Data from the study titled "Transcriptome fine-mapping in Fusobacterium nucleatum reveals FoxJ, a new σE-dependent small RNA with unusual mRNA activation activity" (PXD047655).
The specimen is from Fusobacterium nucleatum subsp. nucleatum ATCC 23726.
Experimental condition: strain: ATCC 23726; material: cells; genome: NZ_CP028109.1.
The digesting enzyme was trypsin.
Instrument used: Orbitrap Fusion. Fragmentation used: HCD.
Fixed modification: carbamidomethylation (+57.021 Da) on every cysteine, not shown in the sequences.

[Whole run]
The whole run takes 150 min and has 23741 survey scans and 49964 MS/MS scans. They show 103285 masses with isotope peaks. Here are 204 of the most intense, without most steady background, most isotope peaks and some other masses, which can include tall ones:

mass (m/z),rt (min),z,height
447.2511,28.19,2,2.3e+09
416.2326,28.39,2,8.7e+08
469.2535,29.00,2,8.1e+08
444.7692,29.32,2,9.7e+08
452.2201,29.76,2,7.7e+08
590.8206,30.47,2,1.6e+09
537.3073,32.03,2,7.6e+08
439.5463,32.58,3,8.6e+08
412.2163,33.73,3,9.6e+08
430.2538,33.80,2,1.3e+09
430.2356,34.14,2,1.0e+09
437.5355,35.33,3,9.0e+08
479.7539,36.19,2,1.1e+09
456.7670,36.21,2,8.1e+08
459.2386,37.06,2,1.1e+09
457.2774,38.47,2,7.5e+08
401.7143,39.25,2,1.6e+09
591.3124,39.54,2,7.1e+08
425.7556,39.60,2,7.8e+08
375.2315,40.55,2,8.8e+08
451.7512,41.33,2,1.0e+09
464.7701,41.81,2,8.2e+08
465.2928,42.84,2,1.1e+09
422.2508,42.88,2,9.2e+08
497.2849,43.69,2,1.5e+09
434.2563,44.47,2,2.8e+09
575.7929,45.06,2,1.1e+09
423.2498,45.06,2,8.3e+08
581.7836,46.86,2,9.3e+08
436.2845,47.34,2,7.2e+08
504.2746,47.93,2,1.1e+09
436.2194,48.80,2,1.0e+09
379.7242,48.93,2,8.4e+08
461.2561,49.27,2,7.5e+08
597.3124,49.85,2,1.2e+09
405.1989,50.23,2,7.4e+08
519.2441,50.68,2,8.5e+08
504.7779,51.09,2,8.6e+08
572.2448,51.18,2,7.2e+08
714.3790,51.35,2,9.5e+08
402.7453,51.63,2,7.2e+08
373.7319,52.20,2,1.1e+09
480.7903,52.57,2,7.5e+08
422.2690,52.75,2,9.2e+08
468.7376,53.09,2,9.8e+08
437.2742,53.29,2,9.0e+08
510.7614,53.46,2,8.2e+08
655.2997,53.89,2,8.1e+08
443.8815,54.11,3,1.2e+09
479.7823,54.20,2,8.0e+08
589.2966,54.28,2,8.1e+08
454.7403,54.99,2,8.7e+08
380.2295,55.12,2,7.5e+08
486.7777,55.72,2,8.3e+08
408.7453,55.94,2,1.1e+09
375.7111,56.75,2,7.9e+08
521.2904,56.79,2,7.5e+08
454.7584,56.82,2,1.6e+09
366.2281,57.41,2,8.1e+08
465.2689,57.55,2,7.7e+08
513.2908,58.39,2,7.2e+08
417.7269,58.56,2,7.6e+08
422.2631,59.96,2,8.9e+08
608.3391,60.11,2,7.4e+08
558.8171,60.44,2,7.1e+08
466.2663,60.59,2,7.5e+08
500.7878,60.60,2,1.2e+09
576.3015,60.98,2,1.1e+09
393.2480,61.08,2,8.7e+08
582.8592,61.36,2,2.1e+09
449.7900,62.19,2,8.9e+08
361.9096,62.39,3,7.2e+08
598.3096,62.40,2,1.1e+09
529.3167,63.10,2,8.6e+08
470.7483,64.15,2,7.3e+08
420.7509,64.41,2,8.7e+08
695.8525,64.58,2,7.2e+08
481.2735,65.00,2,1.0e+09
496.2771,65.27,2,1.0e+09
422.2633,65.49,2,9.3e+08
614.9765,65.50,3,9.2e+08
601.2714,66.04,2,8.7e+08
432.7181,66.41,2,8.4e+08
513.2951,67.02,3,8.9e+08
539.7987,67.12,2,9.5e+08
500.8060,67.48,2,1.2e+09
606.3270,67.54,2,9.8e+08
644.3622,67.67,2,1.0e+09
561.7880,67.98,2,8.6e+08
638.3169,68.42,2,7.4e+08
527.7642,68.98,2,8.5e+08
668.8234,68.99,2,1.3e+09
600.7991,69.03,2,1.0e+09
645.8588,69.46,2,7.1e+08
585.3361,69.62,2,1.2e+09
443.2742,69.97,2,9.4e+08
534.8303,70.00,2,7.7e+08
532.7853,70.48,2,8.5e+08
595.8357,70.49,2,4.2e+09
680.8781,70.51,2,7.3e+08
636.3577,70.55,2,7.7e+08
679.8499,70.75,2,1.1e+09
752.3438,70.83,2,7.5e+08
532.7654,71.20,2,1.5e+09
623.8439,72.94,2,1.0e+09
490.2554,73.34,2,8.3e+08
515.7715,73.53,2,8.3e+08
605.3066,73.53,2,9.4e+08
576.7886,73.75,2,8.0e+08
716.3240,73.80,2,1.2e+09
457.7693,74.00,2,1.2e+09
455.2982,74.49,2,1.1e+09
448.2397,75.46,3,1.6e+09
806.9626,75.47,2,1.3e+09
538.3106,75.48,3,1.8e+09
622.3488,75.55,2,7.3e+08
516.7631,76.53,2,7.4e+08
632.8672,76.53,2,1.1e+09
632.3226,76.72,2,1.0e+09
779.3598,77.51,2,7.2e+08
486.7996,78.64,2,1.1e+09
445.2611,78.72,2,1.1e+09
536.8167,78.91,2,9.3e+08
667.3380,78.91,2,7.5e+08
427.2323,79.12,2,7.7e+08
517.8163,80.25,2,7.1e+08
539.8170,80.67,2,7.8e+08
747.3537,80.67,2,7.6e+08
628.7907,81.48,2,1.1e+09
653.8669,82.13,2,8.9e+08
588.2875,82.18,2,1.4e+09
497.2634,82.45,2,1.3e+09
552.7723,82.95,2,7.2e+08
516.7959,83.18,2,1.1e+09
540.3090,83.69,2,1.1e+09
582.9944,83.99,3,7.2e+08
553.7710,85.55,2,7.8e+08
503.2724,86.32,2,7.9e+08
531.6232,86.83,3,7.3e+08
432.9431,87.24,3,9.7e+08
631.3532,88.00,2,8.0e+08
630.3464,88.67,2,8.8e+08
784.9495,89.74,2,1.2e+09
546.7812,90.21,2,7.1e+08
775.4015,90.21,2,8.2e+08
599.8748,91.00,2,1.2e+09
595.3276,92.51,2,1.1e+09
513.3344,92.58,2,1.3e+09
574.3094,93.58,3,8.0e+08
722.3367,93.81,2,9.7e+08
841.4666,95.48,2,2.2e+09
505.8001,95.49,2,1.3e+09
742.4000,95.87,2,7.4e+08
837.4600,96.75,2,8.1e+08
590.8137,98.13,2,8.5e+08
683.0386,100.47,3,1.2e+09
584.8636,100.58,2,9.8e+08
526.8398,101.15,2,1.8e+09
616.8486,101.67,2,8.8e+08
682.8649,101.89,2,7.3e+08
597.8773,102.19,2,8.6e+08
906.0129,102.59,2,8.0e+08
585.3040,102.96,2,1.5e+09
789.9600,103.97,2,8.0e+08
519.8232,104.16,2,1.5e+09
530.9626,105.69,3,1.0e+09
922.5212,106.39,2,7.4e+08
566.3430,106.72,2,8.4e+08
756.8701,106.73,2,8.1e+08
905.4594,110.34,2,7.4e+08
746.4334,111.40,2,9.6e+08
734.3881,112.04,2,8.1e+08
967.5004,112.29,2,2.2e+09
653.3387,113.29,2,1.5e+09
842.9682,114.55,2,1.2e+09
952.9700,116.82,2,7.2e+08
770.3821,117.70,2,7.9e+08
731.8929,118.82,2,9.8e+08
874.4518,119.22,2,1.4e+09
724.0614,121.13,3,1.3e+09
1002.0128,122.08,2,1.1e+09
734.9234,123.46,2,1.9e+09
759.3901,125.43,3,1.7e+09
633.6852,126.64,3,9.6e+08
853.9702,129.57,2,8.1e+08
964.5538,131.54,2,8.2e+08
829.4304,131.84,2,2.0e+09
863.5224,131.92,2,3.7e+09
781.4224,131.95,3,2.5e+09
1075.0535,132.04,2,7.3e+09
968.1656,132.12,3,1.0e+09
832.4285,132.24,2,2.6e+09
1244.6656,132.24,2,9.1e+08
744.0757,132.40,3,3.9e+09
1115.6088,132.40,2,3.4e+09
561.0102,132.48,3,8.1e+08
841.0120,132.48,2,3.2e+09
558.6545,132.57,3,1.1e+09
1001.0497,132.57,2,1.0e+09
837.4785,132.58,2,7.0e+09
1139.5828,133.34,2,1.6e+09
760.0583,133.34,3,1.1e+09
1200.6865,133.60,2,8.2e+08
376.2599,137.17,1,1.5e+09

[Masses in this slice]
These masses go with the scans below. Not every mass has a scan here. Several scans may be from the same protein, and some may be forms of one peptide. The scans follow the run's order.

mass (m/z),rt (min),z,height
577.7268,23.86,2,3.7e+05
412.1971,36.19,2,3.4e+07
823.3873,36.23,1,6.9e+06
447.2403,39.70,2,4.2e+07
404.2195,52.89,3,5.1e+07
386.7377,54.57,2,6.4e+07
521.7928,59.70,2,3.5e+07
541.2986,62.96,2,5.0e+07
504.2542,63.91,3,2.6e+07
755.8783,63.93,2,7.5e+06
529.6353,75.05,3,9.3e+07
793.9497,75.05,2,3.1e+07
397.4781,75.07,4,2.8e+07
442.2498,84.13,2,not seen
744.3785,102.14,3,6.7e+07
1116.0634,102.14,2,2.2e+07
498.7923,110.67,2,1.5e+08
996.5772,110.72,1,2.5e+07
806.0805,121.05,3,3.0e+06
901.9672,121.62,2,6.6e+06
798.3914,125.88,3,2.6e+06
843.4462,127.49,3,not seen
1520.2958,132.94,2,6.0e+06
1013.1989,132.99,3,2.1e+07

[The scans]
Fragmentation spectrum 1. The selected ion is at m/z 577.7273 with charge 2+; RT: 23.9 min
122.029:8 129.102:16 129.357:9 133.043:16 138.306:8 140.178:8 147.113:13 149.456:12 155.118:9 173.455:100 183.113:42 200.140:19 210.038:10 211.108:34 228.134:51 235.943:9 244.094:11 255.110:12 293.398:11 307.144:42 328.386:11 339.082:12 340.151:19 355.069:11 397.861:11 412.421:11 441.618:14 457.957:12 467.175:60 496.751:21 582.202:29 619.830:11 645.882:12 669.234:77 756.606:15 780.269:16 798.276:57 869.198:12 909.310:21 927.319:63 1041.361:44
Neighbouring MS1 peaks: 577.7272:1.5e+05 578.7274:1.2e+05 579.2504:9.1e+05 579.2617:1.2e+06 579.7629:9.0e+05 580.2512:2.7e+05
Matched peaks:
ion	m/z
y1+ +K	147.113
y2+ +C	307.144
y3+ +C	467.175
y4+ +D	582.202
y5+ +S	669.234
y6+ +E	798.276
y7+ +E	927.319
y8+ +N	1041.361
b2+ +LN	228.134
y1-H2O+	129.102
y6-H2O+	780.269
y7-H2O+	909.310
b2-NH3+	211.108
b3-NH3+	340.151
a2+	200.140
int(NE)	244.094
imm C(cam)	133.043
Ranking:
1. LNEESDCCK (confidence 99%)

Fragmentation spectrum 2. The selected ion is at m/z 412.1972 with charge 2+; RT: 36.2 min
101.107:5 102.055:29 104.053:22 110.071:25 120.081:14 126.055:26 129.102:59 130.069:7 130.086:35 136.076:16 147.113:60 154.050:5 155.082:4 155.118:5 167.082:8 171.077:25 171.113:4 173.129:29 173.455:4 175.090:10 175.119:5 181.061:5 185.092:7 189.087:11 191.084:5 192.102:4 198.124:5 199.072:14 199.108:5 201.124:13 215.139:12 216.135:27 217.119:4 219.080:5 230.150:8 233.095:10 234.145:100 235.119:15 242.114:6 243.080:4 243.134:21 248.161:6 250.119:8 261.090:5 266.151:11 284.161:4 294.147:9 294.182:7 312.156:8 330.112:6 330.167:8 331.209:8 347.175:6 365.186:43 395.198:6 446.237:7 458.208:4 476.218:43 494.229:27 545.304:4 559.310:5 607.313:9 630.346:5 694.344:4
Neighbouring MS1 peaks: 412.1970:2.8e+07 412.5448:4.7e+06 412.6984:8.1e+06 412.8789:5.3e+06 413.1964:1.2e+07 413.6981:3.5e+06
Matched peaks:
ion	m/z
y1+ +K	147.113
y2+ +S	234.145
y3+ +M	365.186
y4+ +E	494.229
y5+ +L	607.313
y6+ +S	694.344
b3+ +ESL	330.167
y1-H2O+	129.102
y1-NH3+	130.086
y2-H2O+	216.135
y2-NH3+	217.119
y3-H2O+	347.175
y4-H2O+	476.218
b2-H2O+	199.072
b3-H2O+	312.156
a1+	102.055
a2+	189.087
int(SL-CO)	173.129
int(MS-CO)	191.084
int(SL)	201.124
int(LE-CO)	215.139
int(MS)	219.080
int(EM-CO)	233.095
int(EM-H2O)	243.080
int(LE)	243.134
int(EM)	261.090
imm K	101.107
imm M	104.053
Ranking:
1. ESLEMSK (confidence 99%)

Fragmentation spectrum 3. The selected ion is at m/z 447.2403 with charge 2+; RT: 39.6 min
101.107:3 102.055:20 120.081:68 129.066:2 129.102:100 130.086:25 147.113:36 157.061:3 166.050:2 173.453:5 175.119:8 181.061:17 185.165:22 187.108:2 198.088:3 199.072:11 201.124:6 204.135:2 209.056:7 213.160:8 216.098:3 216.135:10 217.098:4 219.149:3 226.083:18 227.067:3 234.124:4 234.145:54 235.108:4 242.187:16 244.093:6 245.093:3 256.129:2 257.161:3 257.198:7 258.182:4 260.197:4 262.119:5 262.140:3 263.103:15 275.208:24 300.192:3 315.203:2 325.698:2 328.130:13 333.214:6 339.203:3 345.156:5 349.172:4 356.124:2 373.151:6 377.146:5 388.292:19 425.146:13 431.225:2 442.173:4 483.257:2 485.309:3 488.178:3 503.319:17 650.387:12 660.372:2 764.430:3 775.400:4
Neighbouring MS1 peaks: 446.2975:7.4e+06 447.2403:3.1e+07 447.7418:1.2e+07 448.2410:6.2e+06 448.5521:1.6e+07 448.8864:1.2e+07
Matched peaks:
ion	m/z
y1+ +K	147.113
y2+ +K	275.208
y3+ +L	388.292
y4+ +D	503.319
y5+ +F	650.387
y5++	325.698
y6+ +N	764.430
b2+ +EN	244.093
y1-H2O+	129.102
y1-NH3+	130.086
y2-H2O+	257.198
y2-NH3+	258.182
y4-H2O+	485.309
b2-H2O+	226.083
b2-NH3+	227.067
b3-H2O+	373.151
b4-H2O+	488.178
a1+	102.055
a2+	216.098
int(NFD)	377.146
imm K	101.107
imm F	120.081
Ranking:
1. ENFDLKK (confidence 98%)

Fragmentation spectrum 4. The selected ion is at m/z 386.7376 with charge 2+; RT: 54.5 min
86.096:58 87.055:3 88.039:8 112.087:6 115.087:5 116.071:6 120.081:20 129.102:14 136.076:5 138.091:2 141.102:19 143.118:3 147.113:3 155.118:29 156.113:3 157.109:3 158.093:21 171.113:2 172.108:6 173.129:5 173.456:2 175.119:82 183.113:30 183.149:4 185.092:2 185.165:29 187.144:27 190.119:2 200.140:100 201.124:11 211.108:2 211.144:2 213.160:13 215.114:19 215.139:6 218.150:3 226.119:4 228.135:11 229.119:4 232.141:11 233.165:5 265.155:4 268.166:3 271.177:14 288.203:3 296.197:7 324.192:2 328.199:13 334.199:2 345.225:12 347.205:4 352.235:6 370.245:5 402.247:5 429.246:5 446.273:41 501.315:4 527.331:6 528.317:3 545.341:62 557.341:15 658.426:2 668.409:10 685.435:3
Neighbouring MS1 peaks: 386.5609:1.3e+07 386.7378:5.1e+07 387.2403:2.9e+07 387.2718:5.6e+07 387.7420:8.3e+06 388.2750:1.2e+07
Matched peaks:
ion	m/z
y1+ +R	175.119
y2+ +G	232.141
y3+ +L	345.225
y4+ +T	446.273
y5+ +V	545.341
y6+ +I	658.426
b2+ +NI	228.135
y1-H2O+	157.109
y1-NH3+	158.093
y2-NH3+	215.114
y3-NH3+	328.199
y4-NH3+	429.246
y5-H2O+	527.331
y5-NH3+	528.317
b2-NH3+	211.108
a1+	87.055
a2+	200.140
int(LG-CO)	143.118
int(LG)	171.113
int(VT-CO)	173.129
int(VT-H2O)	183.113
int(IV-CO)	185.165
int(TL-CO)	187.144
int(VT)	201.124
int(IV)	213.160
int(TL)	215.139
imm L/I	86.096
imm R-NH3	112.087
Ranking:
1. NIVTLGR (confidence 99%)

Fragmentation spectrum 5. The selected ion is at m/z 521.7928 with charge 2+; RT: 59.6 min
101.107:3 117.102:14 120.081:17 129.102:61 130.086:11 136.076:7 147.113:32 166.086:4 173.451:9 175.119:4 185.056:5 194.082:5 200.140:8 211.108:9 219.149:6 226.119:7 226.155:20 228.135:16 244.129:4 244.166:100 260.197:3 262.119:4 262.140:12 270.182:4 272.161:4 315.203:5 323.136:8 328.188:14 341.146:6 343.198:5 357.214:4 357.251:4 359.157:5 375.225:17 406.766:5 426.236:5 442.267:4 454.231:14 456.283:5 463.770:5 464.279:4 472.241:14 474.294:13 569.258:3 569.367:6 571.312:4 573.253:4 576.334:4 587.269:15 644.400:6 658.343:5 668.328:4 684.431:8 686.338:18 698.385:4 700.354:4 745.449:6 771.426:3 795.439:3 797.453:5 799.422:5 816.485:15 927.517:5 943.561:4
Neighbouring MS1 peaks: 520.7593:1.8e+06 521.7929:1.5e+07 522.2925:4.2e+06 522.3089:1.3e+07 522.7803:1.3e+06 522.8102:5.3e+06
Matched peaks:
ion	m/z
y1+ +K	147.113
y2+ +P	244.166
y3+ +I	357.251
y6+ +LDV	684.431
y7++ +K	406.766
y8++ +D	464.279
b3+ +DDK	359.157
b4+ +L	472.241
b5+ +D	587.269
b6+ +V	686.338
b7+ +I	799.422
y1-H2O+	129.102
y1-NH3+	130.086
y2-H2O+	226.155
b3-H2O+	341.146
b4-H2O+	454.231
b5-H2O+	569.258
b6-H2O+	668.328
a6+	658.343
a7+	771.426
int(LDV)	328.188
int(DKL)	357.214
int(KLDV)	456.283
imm K	101.107
Ranking:
1. DDKLDVIPK (confidence 99%)

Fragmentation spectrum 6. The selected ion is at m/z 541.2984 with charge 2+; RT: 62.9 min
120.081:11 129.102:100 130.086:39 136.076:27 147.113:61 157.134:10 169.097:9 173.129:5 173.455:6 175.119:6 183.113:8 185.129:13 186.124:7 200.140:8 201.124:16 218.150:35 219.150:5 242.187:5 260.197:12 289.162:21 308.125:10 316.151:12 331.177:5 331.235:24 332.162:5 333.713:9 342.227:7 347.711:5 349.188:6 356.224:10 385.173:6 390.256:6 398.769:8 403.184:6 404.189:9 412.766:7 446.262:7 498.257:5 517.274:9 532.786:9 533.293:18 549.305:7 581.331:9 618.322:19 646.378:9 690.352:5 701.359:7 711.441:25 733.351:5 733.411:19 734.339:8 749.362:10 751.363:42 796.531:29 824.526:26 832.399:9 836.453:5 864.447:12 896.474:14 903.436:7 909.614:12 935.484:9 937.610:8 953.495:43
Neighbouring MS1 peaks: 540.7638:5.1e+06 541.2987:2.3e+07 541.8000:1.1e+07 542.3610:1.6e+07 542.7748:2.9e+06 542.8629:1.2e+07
Matched peaks:
ion	m/z
y1+ +K	147.113
y2+ +A	218.150
y3+ +L	331.235
y4+ +D	446.262
y5+ +S	533.293
y6+ +L	646.378
y7+ +S	733.411
y8+ +Y	896.474
y9+ +G	953.495
b2+ +KG	186.124
b3+ +Y	349.188
b5+ +SL	549.305
b7+ +SD	751.363
b8+ +L	864.447
b9+ +A	935.484
y1-H2O+	129.102
y1-NH3+	130.086
y2-H2O+	200.140
y2-NH3+	201.124
b2-NH3+	169.097
b3-H2O+	331.177
b3-NH3+	332.162
b6-H2O+	618.322
b7-H2O+	733.351
b7-NH3+	734.339
a8+	836.453
precursor-NH3++	532.786
int(LA-CO)	157.134
int(LA)	185.129
int(GYS)	308.125
int(LSD)	316.151
int(SLSD)	403.184
imm Y	136.076
Ranking:
1. KGYSLSDLAK (confidence 99%)

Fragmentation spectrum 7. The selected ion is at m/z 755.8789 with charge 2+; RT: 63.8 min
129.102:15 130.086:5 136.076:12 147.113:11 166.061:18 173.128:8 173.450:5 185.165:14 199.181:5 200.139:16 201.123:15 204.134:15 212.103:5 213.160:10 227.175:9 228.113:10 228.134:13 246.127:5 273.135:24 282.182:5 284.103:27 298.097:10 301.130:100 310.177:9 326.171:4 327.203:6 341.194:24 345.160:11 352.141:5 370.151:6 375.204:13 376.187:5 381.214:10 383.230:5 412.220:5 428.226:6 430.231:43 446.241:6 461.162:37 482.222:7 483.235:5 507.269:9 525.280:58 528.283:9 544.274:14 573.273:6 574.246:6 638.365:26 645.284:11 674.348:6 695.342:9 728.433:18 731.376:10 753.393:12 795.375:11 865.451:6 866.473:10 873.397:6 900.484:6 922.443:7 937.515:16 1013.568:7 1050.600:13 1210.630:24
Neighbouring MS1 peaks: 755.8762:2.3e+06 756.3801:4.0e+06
Matched peaks:
ion	m/z
y1+ +K	147.113
y2+ +G	204.134
y3+ +H	341.194
y4+ +S	428.226
y5+ +P	525.280
y6+ +L	638.365
y7+ +D	753.393
y8+ +I	866.473
y9+ +A	937.515
y10+ +L	1050.600
y11+ +C	1210.630
y12++ +H	674.348
b2+ +YH	301.130
b3+ +C	461.162
b4+ +L	574.246
b5+ +A	645.284
b7+ +ID	873.397
y1-H2O+	129.102
y1-NH3+	130.086
y5-H2O+	507.269
a2+	273.135
int(HC)	298.097
int(DLP)	326.171
int(CLA)	345.160
int(HCLA)	482.222
imm Y	136.076
Ranking:
1. YHCLAIDLPSHGK (confidence 99%)

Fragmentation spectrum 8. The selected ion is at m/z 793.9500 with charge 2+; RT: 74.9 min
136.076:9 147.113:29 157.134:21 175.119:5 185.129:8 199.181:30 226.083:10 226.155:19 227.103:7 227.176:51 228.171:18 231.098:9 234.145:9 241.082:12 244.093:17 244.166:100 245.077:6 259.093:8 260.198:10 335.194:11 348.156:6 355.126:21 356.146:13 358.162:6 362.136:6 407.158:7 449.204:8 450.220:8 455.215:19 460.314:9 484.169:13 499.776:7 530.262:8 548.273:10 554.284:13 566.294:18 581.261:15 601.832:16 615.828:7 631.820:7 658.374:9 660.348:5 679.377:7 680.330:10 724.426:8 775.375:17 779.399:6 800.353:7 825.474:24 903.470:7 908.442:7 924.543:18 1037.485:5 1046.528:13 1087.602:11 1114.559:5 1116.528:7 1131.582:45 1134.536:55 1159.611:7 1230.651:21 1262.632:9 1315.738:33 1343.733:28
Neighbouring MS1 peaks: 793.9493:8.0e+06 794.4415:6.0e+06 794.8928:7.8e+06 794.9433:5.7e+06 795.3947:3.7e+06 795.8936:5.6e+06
Compared with scan 5, this peptide measures about 544.31 Da heavier. Recurring here: scan 5's y1+ and y2+. Shifted by that mass: that scan's b3+ to 903.470 (b8+ here), b5+ to 1131.582 (b10+ here), b6+ to 1230.651 (b11+ here), b7+ to 1343.733 (b12+ here).
Matched peaks:
ion	m/z
y1+ +K	147.113
y2+ +P	244.166
b2+ +AI	185.129
b6+	660.348
b7+ +D	775.375
b8+ +K	903.470
b10+ +LD	1131.582
b10++	566.294
b11+ +V	1230.651
b11++	615.828
b12+ +I	1343.733
y2-H2O+	226.155
b9-H2O++	499.776
b10-NH3+	1114.559
a2+	157.134
a12+	1315.738
Ranking:
1. AIFGRDDKLDVIPK (confidence 99%)
Another precursor seems to contribute: EENEYVTTYTVIK (2+), giving b2+ 259.093, y2+ 260.198, y4+ 460.314, y6+ 724.426, y7+ 825.474, y8+ 924.543, y9+ 1087.602

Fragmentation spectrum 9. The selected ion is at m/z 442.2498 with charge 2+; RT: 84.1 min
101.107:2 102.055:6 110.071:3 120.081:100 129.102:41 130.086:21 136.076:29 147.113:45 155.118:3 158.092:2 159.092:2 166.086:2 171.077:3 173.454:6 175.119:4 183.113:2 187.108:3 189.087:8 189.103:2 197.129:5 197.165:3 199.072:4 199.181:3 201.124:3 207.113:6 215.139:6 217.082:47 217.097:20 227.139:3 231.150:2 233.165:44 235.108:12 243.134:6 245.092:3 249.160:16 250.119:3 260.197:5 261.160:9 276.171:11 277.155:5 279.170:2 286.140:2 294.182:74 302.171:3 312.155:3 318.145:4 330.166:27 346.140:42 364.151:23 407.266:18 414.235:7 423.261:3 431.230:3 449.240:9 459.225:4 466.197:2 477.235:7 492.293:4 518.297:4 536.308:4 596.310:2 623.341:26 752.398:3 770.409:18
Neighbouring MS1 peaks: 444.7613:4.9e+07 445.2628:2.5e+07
Matched peaks:
ion	m/z
y1+ +K	147.113
y2+ +F	294.182
y3+ +I	407.266
y4+ +E	536.308
y5+ +S	623.341
y6+ +F	770.409
b2+ +IF	261.160
b4+ +SE	477.235
y1-H2O+	129.102
y1-NH3+	130.086
y2-H2O+	276.171
y2-NH3+	277.155
y4-H2O+	518.297
y6-H2O+	752.398
b4-H2O+	459.225
a2+	233.165
a4+	449.240
int(SE-CO)	189.087
int(SE-H2O)	199.072
int(FS-CO)	207.113
int(EI-CO)	215.139
int(SE)	217.082
int(FS-H2O)	217.097
int(FS)	235.108
int(EI)	243.134
int(SEI-H2O)	312.155
int(SEI)	330.166
int(FSE-H2O)	346.140
int(FSE)	364.151
imm K	101.107
imm E	102.055
imm F	120.081
Ranking:
1. IFSEIFK (confidence 99%)

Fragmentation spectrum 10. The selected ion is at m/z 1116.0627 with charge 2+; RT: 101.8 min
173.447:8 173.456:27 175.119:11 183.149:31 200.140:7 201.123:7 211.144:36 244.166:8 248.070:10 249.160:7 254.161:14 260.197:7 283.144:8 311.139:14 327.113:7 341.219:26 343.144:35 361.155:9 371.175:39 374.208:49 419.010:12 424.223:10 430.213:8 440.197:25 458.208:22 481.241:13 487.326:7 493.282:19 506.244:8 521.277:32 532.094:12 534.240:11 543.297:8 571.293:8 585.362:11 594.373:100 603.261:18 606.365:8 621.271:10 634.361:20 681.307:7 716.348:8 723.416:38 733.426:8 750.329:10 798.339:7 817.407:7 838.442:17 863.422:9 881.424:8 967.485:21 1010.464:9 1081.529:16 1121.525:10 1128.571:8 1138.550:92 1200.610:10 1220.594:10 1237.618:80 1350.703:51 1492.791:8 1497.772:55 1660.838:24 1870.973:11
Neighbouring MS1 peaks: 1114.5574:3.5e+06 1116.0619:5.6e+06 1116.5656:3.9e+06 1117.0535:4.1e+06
Matched peaks:
ion	m/z
y2+ +PK	244.166
y3+ +P	341.219
y5+ +PR	594.373
y6+ +E	723.416
y7+ +D	838.442
y8+ +E	967.485
y9+ +N	1081.529
y10+ +G	1138.550
y11+ +V	1237.618
y12+ +I	1350.703
y13+ +F	1497.772
y14+ +Y	1660.838
y16+ +PL	1870.973
b2+ +IS	201.123
b3+ +C	361.155
b4+ +P	458.208
b5+ +L	571.293
b7+ +YF	881.424
y10-NH3+	1121.525
y11-NH3+	1220.594
b3-H2O+	343.144
b4-H2O+	440.197
b6-H2O+	716.348
a4+	430.213
a5+	543.297
int(PL-CO)	183.149
int(PL)	211.144
int(SC)	248.070
int(PR)	254.161
int(YF-CO)	283.144
int(YF)	311.139
int(CPL)	371.175
int(PLY)	374.208
int(LYF)	424.223
int(PLYF)	521.277
int(CPLY)	534.240
int(PLYFI)	634.361
int(PLYFIV)	733.426
Ranking:
1. ISCPLYFIVGNEDEPRPPK (confidence 99%)

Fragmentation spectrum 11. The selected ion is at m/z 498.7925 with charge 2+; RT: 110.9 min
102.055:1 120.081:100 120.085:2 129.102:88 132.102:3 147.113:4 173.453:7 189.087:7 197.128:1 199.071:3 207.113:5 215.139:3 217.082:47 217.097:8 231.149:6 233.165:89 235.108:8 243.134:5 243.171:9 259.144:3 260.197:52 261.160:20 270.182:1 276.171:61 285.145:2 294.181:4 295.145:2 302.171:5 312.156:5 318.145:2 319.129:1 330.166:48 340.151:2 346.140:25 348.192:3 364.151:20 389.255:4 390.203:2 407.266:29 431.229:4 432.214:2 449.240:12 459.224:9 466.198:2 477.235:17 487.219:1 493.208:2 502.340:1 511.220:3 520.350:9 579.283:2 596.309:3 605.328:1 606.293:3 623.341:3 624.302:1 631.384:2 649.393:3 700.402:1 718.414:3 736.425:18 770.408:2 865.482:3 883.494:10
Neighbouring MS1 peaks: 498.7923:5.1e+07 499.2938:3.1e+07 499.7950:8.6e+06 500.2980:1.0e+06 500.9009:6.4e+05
Compared with scan 9, this peptide measures about 113.09 Da heavier. Recurring here: that scan's b2+ and b4+. Shifted by that mass: that scan's y1+ to 260.197 (y2+ here), y2+ to 407.266 (y3+ here), y3+ to 520.350 (y4+ here), y4+ to 649.393 (y5+ here), y5+ to 736.425 (y6+ here).
Matched peaks:
ion	m/z
y1+ +L	132.102
y2+ +K	260.197
y3+ +F	407.266
y4+ +I	520.350
y5+ +E	649.393
y6+ +S	736.425
y7+ +F	883.494
b2+ +IF	261.160
b3+ +S	348.192
b4+ +E	477.235
b7+ +IFK	865.482
y2-NH3+	243.171
y3-H2O+	389.255
y4-H2O+	502.340
y5-H2O+	631.384
y6-H2O+	718.414
b4-H2O+	459.224
a2+	233.165
a4+	449.240
int(SE-CO)	189.087
int(SE-H2O)	199.071
int(FS-CO)	207.113
int(EI-CO)	215.139
int(SE)	217.082
int(FS-H2O)	217.097
int(FS)	235.108
int(EI)	243.134
int(FK)	276.171
int(SEI-H2O)	312.156
int(SEI)	330.166
int(FSE-H2O)	346.140
int(FSE)	364.151
int(EIF)	390.203
imm E	102.055
imm F	120.081
Ranking:
1. IFSEIFKL (confidence 99%)

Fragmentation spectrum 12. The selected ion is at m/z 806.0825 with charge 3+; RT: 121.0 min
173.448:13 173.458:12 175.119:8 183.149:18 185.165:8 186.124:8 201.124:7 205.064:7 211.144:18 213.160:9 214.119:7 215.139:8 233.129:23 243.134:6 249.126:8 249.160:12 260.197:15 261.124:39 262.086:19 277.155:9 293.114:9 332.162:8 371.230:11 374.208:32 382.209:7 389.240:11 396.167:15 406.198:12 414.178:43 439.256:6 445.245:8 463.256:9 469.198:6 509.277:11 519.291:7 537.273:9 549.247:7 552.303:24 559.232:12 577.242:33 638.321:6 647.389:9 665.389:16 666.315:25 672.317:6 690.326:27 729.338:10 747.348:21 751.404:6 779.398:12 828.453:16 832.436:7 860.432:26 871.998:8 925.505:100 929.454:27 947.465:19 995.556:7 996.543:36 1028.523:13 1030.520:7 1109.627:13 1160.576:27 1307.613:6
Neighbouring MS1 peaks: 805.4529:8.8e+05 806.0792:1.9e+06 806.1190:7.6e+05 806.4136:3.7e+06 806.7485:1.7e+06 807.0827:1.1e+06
Matched peaks:
ion	m/z
y2+ +LK	260.197
y3+ +E	389.240
y4+ +Y	552.303
y5+ +L	665.389
y6+ +Y	828.453
y7+ +P	925.505
y7++	463.256
y8+ +A	996.543
y9+ +L	1109.627
b3+ +EFH	414.178
b4+ +Y	577.242
b5+ +I	690.326
b6+ +G	747.348
b7+ +L	860.432
b8+ +S	947.465
b11+ +VGG	1160.576
b12+ +M(ox)	1307.613
y3-H2O+	371.230
b3-H2O+	396.167
b4-H2O+	559.232
b5-H2O+	672.317
b6-H2O+	729.338
b8-H2O+	929.454
b9-H2O+	1028.523
a2+	249.126
a4+	549.247
a7+	832.436
int(LS)	201.124
int(GM(ox))	205.064
int(VGG)	214.119
int(EL-CO)	215.139
int(PY-CO)	233.129
int(EL)	243.134
int(YI-CO)	249.160
int(PY)	261.124
int(GGM(ox))	262.086
int(YI)	277.155
int(YE)	293.114
int(M(ox)LA)	332.162
int(PYL)	374.208
int(LYE)	406.198
int(LAPY)	445.245
int(PYLY)	537.273
int(PYLYE)	666.315
int(PYLYEL)	779.398
Ranking:
1. EFHYIGLSVGGM(ox)LAPYLYELK (confidence 99%)

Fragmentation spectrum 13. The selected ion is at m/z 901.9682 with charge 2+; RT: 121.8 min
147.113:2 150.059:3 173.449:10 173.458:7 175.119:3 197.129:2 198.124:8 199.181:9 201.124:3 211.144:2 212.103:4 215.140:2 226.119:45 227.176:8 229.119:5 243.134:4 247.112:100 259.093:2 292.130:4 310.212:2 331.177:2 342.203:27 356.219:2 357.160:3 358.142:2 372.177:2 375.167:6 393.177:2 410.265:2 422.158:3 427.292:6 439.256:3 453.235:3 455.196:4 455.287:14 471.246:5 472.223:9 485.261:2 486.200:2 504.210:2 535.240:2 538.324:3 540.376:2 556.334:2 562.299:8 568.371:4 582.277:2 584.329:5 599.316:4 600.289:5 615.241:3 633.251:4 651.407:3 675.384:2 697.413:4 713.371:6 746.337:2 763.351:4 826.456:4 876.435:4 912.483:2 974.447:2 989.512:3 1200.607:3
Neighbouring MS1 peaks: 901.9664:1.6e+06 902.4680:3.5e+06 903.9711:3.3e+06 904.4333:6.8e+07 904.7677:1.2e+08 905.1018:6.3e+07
Matched peaks:
ion	m/z
y1+ +M	150.059
y2+ +P	247.112
y3+ +Q	375.167
y4+ +P	472.223
b2+ +LL	227.176
b3+ +D	342.203
b4+ +L	455.287
b5+ +I	568.371
b6+ +E	697.413
b7+ +E	826.456
b8+ +Y	989.512
y3-H2O+	357.160
y3-NH3+	358.142
y4-NH3+	455.196
b10-H2O+	1200.607
a2+	199.181
a4+	427.292
a5+	540.376
int(TI-H2O)	197.129
int(PQ-CO)	198.124
int(LD-CO)	201.124
int(IP)	211.144
int(TI)	215.140
int(PQ)	226.119
int(LD)	229.119
int(IE)	243.134
int(EE)	259.093
int(YQ)	292.130
int(LIE)	356.219
int(IEE)	372.177
int(YQT)	393.177
int(EEY)	422.158
int(DLIE)	471.246
int(LIEE)	485.261
int(IEEY)	535.240
Ranking:
1. LLDLIEEYQTIPQPM (confidence 99%)

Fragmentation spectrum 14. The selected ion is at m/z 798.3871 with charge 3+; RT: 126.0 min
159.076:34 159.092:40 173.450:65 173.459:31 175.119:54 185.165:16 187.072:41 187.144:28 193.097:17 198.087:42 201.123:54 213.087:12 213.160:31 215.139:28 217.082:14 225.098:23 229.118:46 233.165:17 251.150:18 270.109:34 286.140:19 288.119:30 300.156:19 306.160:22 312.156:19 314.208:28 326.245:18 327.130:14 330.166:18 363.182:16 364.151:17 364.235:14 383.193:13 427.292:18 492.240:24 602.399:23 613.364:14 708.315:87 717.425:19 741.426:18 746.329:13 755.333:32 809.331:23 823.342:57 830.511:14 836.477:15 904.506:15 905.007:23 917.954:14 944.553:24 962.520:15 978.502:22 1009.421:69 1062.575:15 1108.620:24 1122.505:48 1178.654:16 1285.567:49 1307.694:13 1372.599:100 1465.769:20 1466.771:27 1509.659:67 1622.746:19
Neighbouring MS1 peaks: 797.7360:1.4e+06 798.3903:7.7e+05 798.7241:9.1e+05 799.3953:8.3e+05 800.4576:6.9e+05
Matched peaks:
ion	m/z
y1+ +R	175.119
y3+ +MW	492.240
y5+ +SE	708.315
y6+ +D	823.342
y7+ +W	1009.421
y8+ +L	1122.505
y9+ +Y	1285.567
y10+ +S	1372.599
y11+ +H	1509.659
y11++	755.333
y12+ +I	1622.746
y14++ +VL	917.954
b2+ +GT	159.076
y11-H2O++	746.329
b3-H2O+	198.087
b4-H2O+	327.130
int(IV-CO)	185.165
int(GE)	187.072
int(TI-CO)	187.144
int(IV)	213.160
int(TI)	215.139
int(SE)	217.082
int(HS)	225.098
int(IH)	251.150
int(TGE-H2O)	270.109
int(TGE)	288.119
int(TIV)	314.208
int(IVL)	326.245
int(LIH)	364.235
int(TIVL)	427.292
imm W	159.092
Ranking:
1. GTGETIVLIHSYLWDSEMWR (confidence 90%)

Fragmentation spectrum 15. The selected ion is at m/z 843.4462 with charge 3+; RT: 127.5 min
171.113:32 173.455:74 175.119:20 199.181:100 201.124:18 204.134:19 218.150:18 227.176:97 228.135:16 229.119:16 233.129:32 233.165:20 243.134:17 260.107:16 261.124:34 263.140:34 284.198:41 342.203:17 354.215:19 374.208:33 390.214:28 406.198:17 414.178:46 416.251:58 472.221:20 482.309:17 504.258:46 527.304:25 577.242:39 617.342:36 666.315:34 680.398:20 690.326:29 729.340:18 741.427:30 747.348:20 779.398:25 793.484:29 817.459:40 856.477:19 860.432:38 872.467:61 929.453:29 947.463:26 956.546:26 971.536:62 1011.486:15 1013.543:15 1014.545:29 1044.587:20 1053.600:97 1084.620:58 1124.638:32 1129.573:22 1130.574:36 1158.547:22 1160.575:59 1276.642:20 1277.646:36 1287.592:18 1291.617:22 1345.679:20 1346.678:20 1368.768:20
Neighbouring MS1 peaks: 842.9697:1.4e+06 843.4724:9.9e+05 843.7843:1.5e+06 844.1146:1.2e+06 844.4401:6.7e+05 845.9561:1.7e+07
Relative to scan 12, the neutral mass is about 112.09 Da heavier. Recurring here: that scan's b3+, b4+, b5+, b6+, b7+, b8+ and b11+.
Matched peaks:
ion	m/z
y5+	680.398
y6+ +L	793.484
y7+ +Y	956.546
y8+ +P	1053.600
y8++	527.304
y9+ +A	1124.638
y11+ +ML	1368.768
b3+ +EFH	414.178
b4+ +Y	577.242
b5+ +I	690.326
b6+ +G	747.348
b7+ +L	860.432
b8+ +S	947.463
b11+ +VGG	1160.575
b12+ +M	1291.617
b6-H2O+	729.340
b8-H2O+	929.453
int(IGL)	284.198
int(PYL)	374.208
int(LYE)	406.198
int(PYLYE)	666.315
int(PYLYEL)	779.398
Ranking:
1. EFHYIGLSVGGMLAPYLYELKK (confidence 98%)
Another precursor seems to contribute: ILLDGENLSIINWGK (2+), giving y2+ 204.134, b2+ 227.176, y3+ 390.214, y4+ 504.258, y5+ 617.342, y7+ 817.459, y9+ 1044.587, y12+ 1345.679

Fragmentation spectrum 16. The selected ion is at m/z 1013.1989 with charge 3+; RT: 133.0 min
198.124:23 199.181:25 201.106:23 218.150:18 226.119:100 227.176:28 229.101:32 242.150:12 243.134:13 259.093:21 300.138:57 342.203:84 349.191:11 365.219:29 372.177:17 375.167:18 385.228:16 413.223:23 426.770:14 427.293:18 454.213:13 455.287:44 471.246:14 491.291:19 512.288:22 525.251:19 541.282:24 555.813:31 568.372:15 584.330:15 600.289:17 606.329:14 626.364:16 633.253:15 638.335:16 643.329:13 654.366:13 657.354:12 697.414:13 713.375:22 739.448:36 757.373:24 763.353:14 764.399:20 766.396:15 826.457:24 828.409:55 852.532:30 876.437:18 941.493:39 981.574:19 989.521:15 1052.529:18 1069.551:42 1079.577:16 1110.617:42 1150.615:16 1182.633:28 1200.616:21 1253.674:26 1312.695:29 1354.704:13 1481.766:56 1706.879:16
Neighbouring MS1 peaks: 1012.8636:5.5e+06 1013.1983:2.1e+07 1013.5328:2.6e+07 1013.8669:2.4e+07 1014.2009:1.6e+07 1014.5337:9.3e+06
Against scan 13, the neutral mass is about 1234.65 Da heavier. Shared peaks include scan 13's b2+, b3+, b4+, b5+, b6+, b7+ and b8+. Moved by the same mass: scan 13's y2+ to 1481.766 (y13+ here), y4+ to 1706.879 (y15+ here).
Matched peaks:
ion	m/z
y2+ +AK	218.150
y3+ +F	365.219
y4+ +F	512.288
y5+ +M	643.329
y6+ +N	757.373
y7+ +A	828.409
y8+ +I	941.493
y8++	471.246
y9+ +Q	1069.551
y10+ +I	1182.633
y11+ +A	1253.674
y13+ +PM	1481.766
y15+ +PQ	1706.879
b2+ +LL	227.176
b3+ +D	342.203
b4+ +L	455.287
b5+ +I	568.372
b6+ +E	697.414
b7+ +E	826.457
b8+ +Y	989.521
y9-NH3+	1052.529
b10-H2O+	1200.616
a2+	199.181
a4+	427.293
int(PQ-CO)	198.124
int(PM-CO)	201.106
int(PQ)	226.119
int(PM)	229.101
int(IQ)	242.150
int(IE)	243.134
int(EE)	259.093
int(PMA)	300.138
int(IEE)	372.177
int(PMAI)	413.223
int(PQPM)	454.213
int(PQPMA)	525.251
int(PMAIQ)	541.282
int(PQPMAI)	638.335
int(PMAIQI)	654.366
Ranking:
1. LLDLIEEYQTIPQPMAIQIANMFFAK (confidence 99%)

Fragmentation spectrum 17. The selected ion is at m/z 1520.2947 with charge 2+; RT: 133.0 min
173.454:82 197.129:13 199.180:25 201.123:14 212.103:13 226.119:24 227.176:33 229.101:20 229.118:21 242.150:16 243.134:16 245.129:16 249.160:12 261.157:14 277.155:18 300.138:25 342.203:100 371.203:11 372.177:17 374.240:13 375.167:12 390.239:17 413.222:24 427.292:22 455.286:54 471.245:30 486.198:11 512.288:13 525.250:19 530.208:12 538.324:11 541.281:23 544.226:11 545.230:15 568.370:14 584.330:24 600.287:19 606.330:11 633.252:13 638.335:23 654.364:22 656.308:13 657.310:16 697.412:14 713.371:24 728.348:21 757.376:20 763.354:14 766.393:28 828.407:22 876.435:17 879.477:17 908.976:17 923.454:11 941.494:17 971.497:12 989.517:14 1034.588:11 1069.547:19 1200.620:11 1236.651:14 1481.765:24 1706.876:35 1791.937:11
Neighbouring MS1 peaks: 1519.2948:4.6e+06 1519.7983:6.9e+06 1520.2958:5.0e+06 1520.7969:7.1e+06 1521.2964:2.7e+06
Matched peaks:
ion	m/z
y4+	512.288
y6+ +NM	757.376
y7+ +A	828.407
y8+ +I	941.494
y9+ +Q	1069.547
y13+	1481.765
y15+ +PQ	1706.876
b2+ +LL	227.176
b3+ +D	342.203
b4+ +L	455.286
b5+ +I	568.370
b6+ +E	697.412
b8+ +EY	989.517
y2-NH3+	201.123
y11-NH3+	1236.651
b10-H2O+	1200.620
a2+	199.180
a4+	427.292
int(PMA)	300.138
int(IEE)	372.177
int(PMAI)	413.222
int(DLIE)	471.245
int(PQPMA)	525.250
int(PMAIQ)	541.281
int(PQPMAI)	638.335
int(PMAIQI)	654.364
Ranking:
1. LLDLIEEYQTIPQPMAIQIANMFFAK selected as M+2 (confidence 99%)

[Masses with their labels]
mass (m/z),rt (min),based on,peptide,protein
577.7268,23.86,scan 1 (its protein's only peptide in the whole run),LNEESDCCK,Uncharacterized protein (D5RDW9) (rests on one peptide)
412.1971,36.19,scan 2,ESLEMSK,"Hydrolase, alpha/beta domain protein (D5RCN8)"
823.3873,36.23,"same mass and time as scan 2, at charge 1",ESLEMSK,"Hydrolase, alpha/beta domain protein (D5RCN8)"
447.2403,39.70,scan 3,ENFDLKK,"Hydrolase, alpha/beta domain protein (D5RCN8)"
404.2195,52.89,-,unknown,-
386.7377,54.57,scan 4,NIVTLGR,"Hydrolase, alpha/beta domain protein (D5RCN8)"
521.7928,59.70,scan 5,DDKLDVIPK,"Hydrolase, alpha/beta domain protein (D5RCN8)"
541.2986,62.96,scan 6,KGYSLSDLAK,"Hydrolase, alpha/beta domain protein (D5RCN8)"
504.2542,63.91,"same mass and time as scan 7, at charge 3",YHCLAIDLPSHGK,"Hydrolase, alpha/beta domain protein (D5RCN8)"
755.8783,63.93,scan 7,YHCLAIDLPSHGK,"Hydrolase, alpha/beta domain protein (D5RCN8)"
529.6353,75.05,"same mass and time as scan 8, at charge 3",AIFGRDDKLDVIPK,"Hydrolase, alpha/beta domain protein (D5RCN8)"
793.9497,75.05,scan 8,AIFGRDDKLDVIPK,"Hydrolase, alpha/beta domain protein (D5RCN8)"
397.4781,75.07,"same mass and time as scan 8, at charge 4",AIFGRDDKLDVIPK,"Hydrolase, alpha/beta domain protein (D5RCN8)"
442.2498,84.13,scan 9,IFSEIFK,"Hydrolase, alpha/beta domain protein (D5RCN8)"
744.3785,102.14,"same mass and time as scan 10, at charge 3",ISCPLYFIVGNEDEPRPPK,"Hydrolase, alpha/beta domain protein (D5RCN8)"
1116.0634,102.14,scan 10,ISCPLYFIVGNEDEPRPPK,"Hydrolase, alpha/beta domain protein (D5RCN8)"
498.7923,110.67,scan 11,IFSEIFKL,"Hydrolase, alpha/beta domain protein (D5RCN8)"
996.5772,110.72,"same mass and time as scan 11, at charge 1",IFSEIFKL,"Hydrolase, alpha/beta domain protein (D5RCN8)"
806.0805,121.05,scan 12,EFHYIGLSVGGM(ox)LAPYLYELK,"Hydrolase, alpha/beta domain protein (D5RCN8)"
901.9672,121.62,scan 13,LLDLIEEYQTIPQPM,"Hydrolase, alpha/beta domain protein (D5RCN8)"
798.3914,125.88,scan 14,GTGETIVLIHSYLWDSEMWR,"Hydrolase, alpha/beta domain protein (D5RCN8)"
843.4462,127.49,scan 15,EFHYIGLSVGGMLAPYLYELKK,"Hydrolase, alpha/beta domain protein (D5RCN8)"
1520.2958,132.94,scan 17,LLDLIEEYQTIPQPMAIQIANMFFAK selected as M+2,"Hydrolase, alpha/beta domain protein (D5RCN8)"
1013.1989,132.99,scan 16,LLDLIEEYQTIPQPMAIQIANMFFAK,"Hydrolase, alpha/beta domain protein (D5RCN8)"

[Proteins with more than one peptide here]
- Scans 2, 3, 4, 5, 6, 7, 8, 9, 10, 11, 12, 13, 14, 15, 16 and 17: 15 peptides of Hydrolase, alpha/beta domain protein (HMPREF0397_0973, D5RCN8). These scans cover residues 9-28, 38-66, 79-100, 127-152, 179-225 and 253-260 of its 260 residues.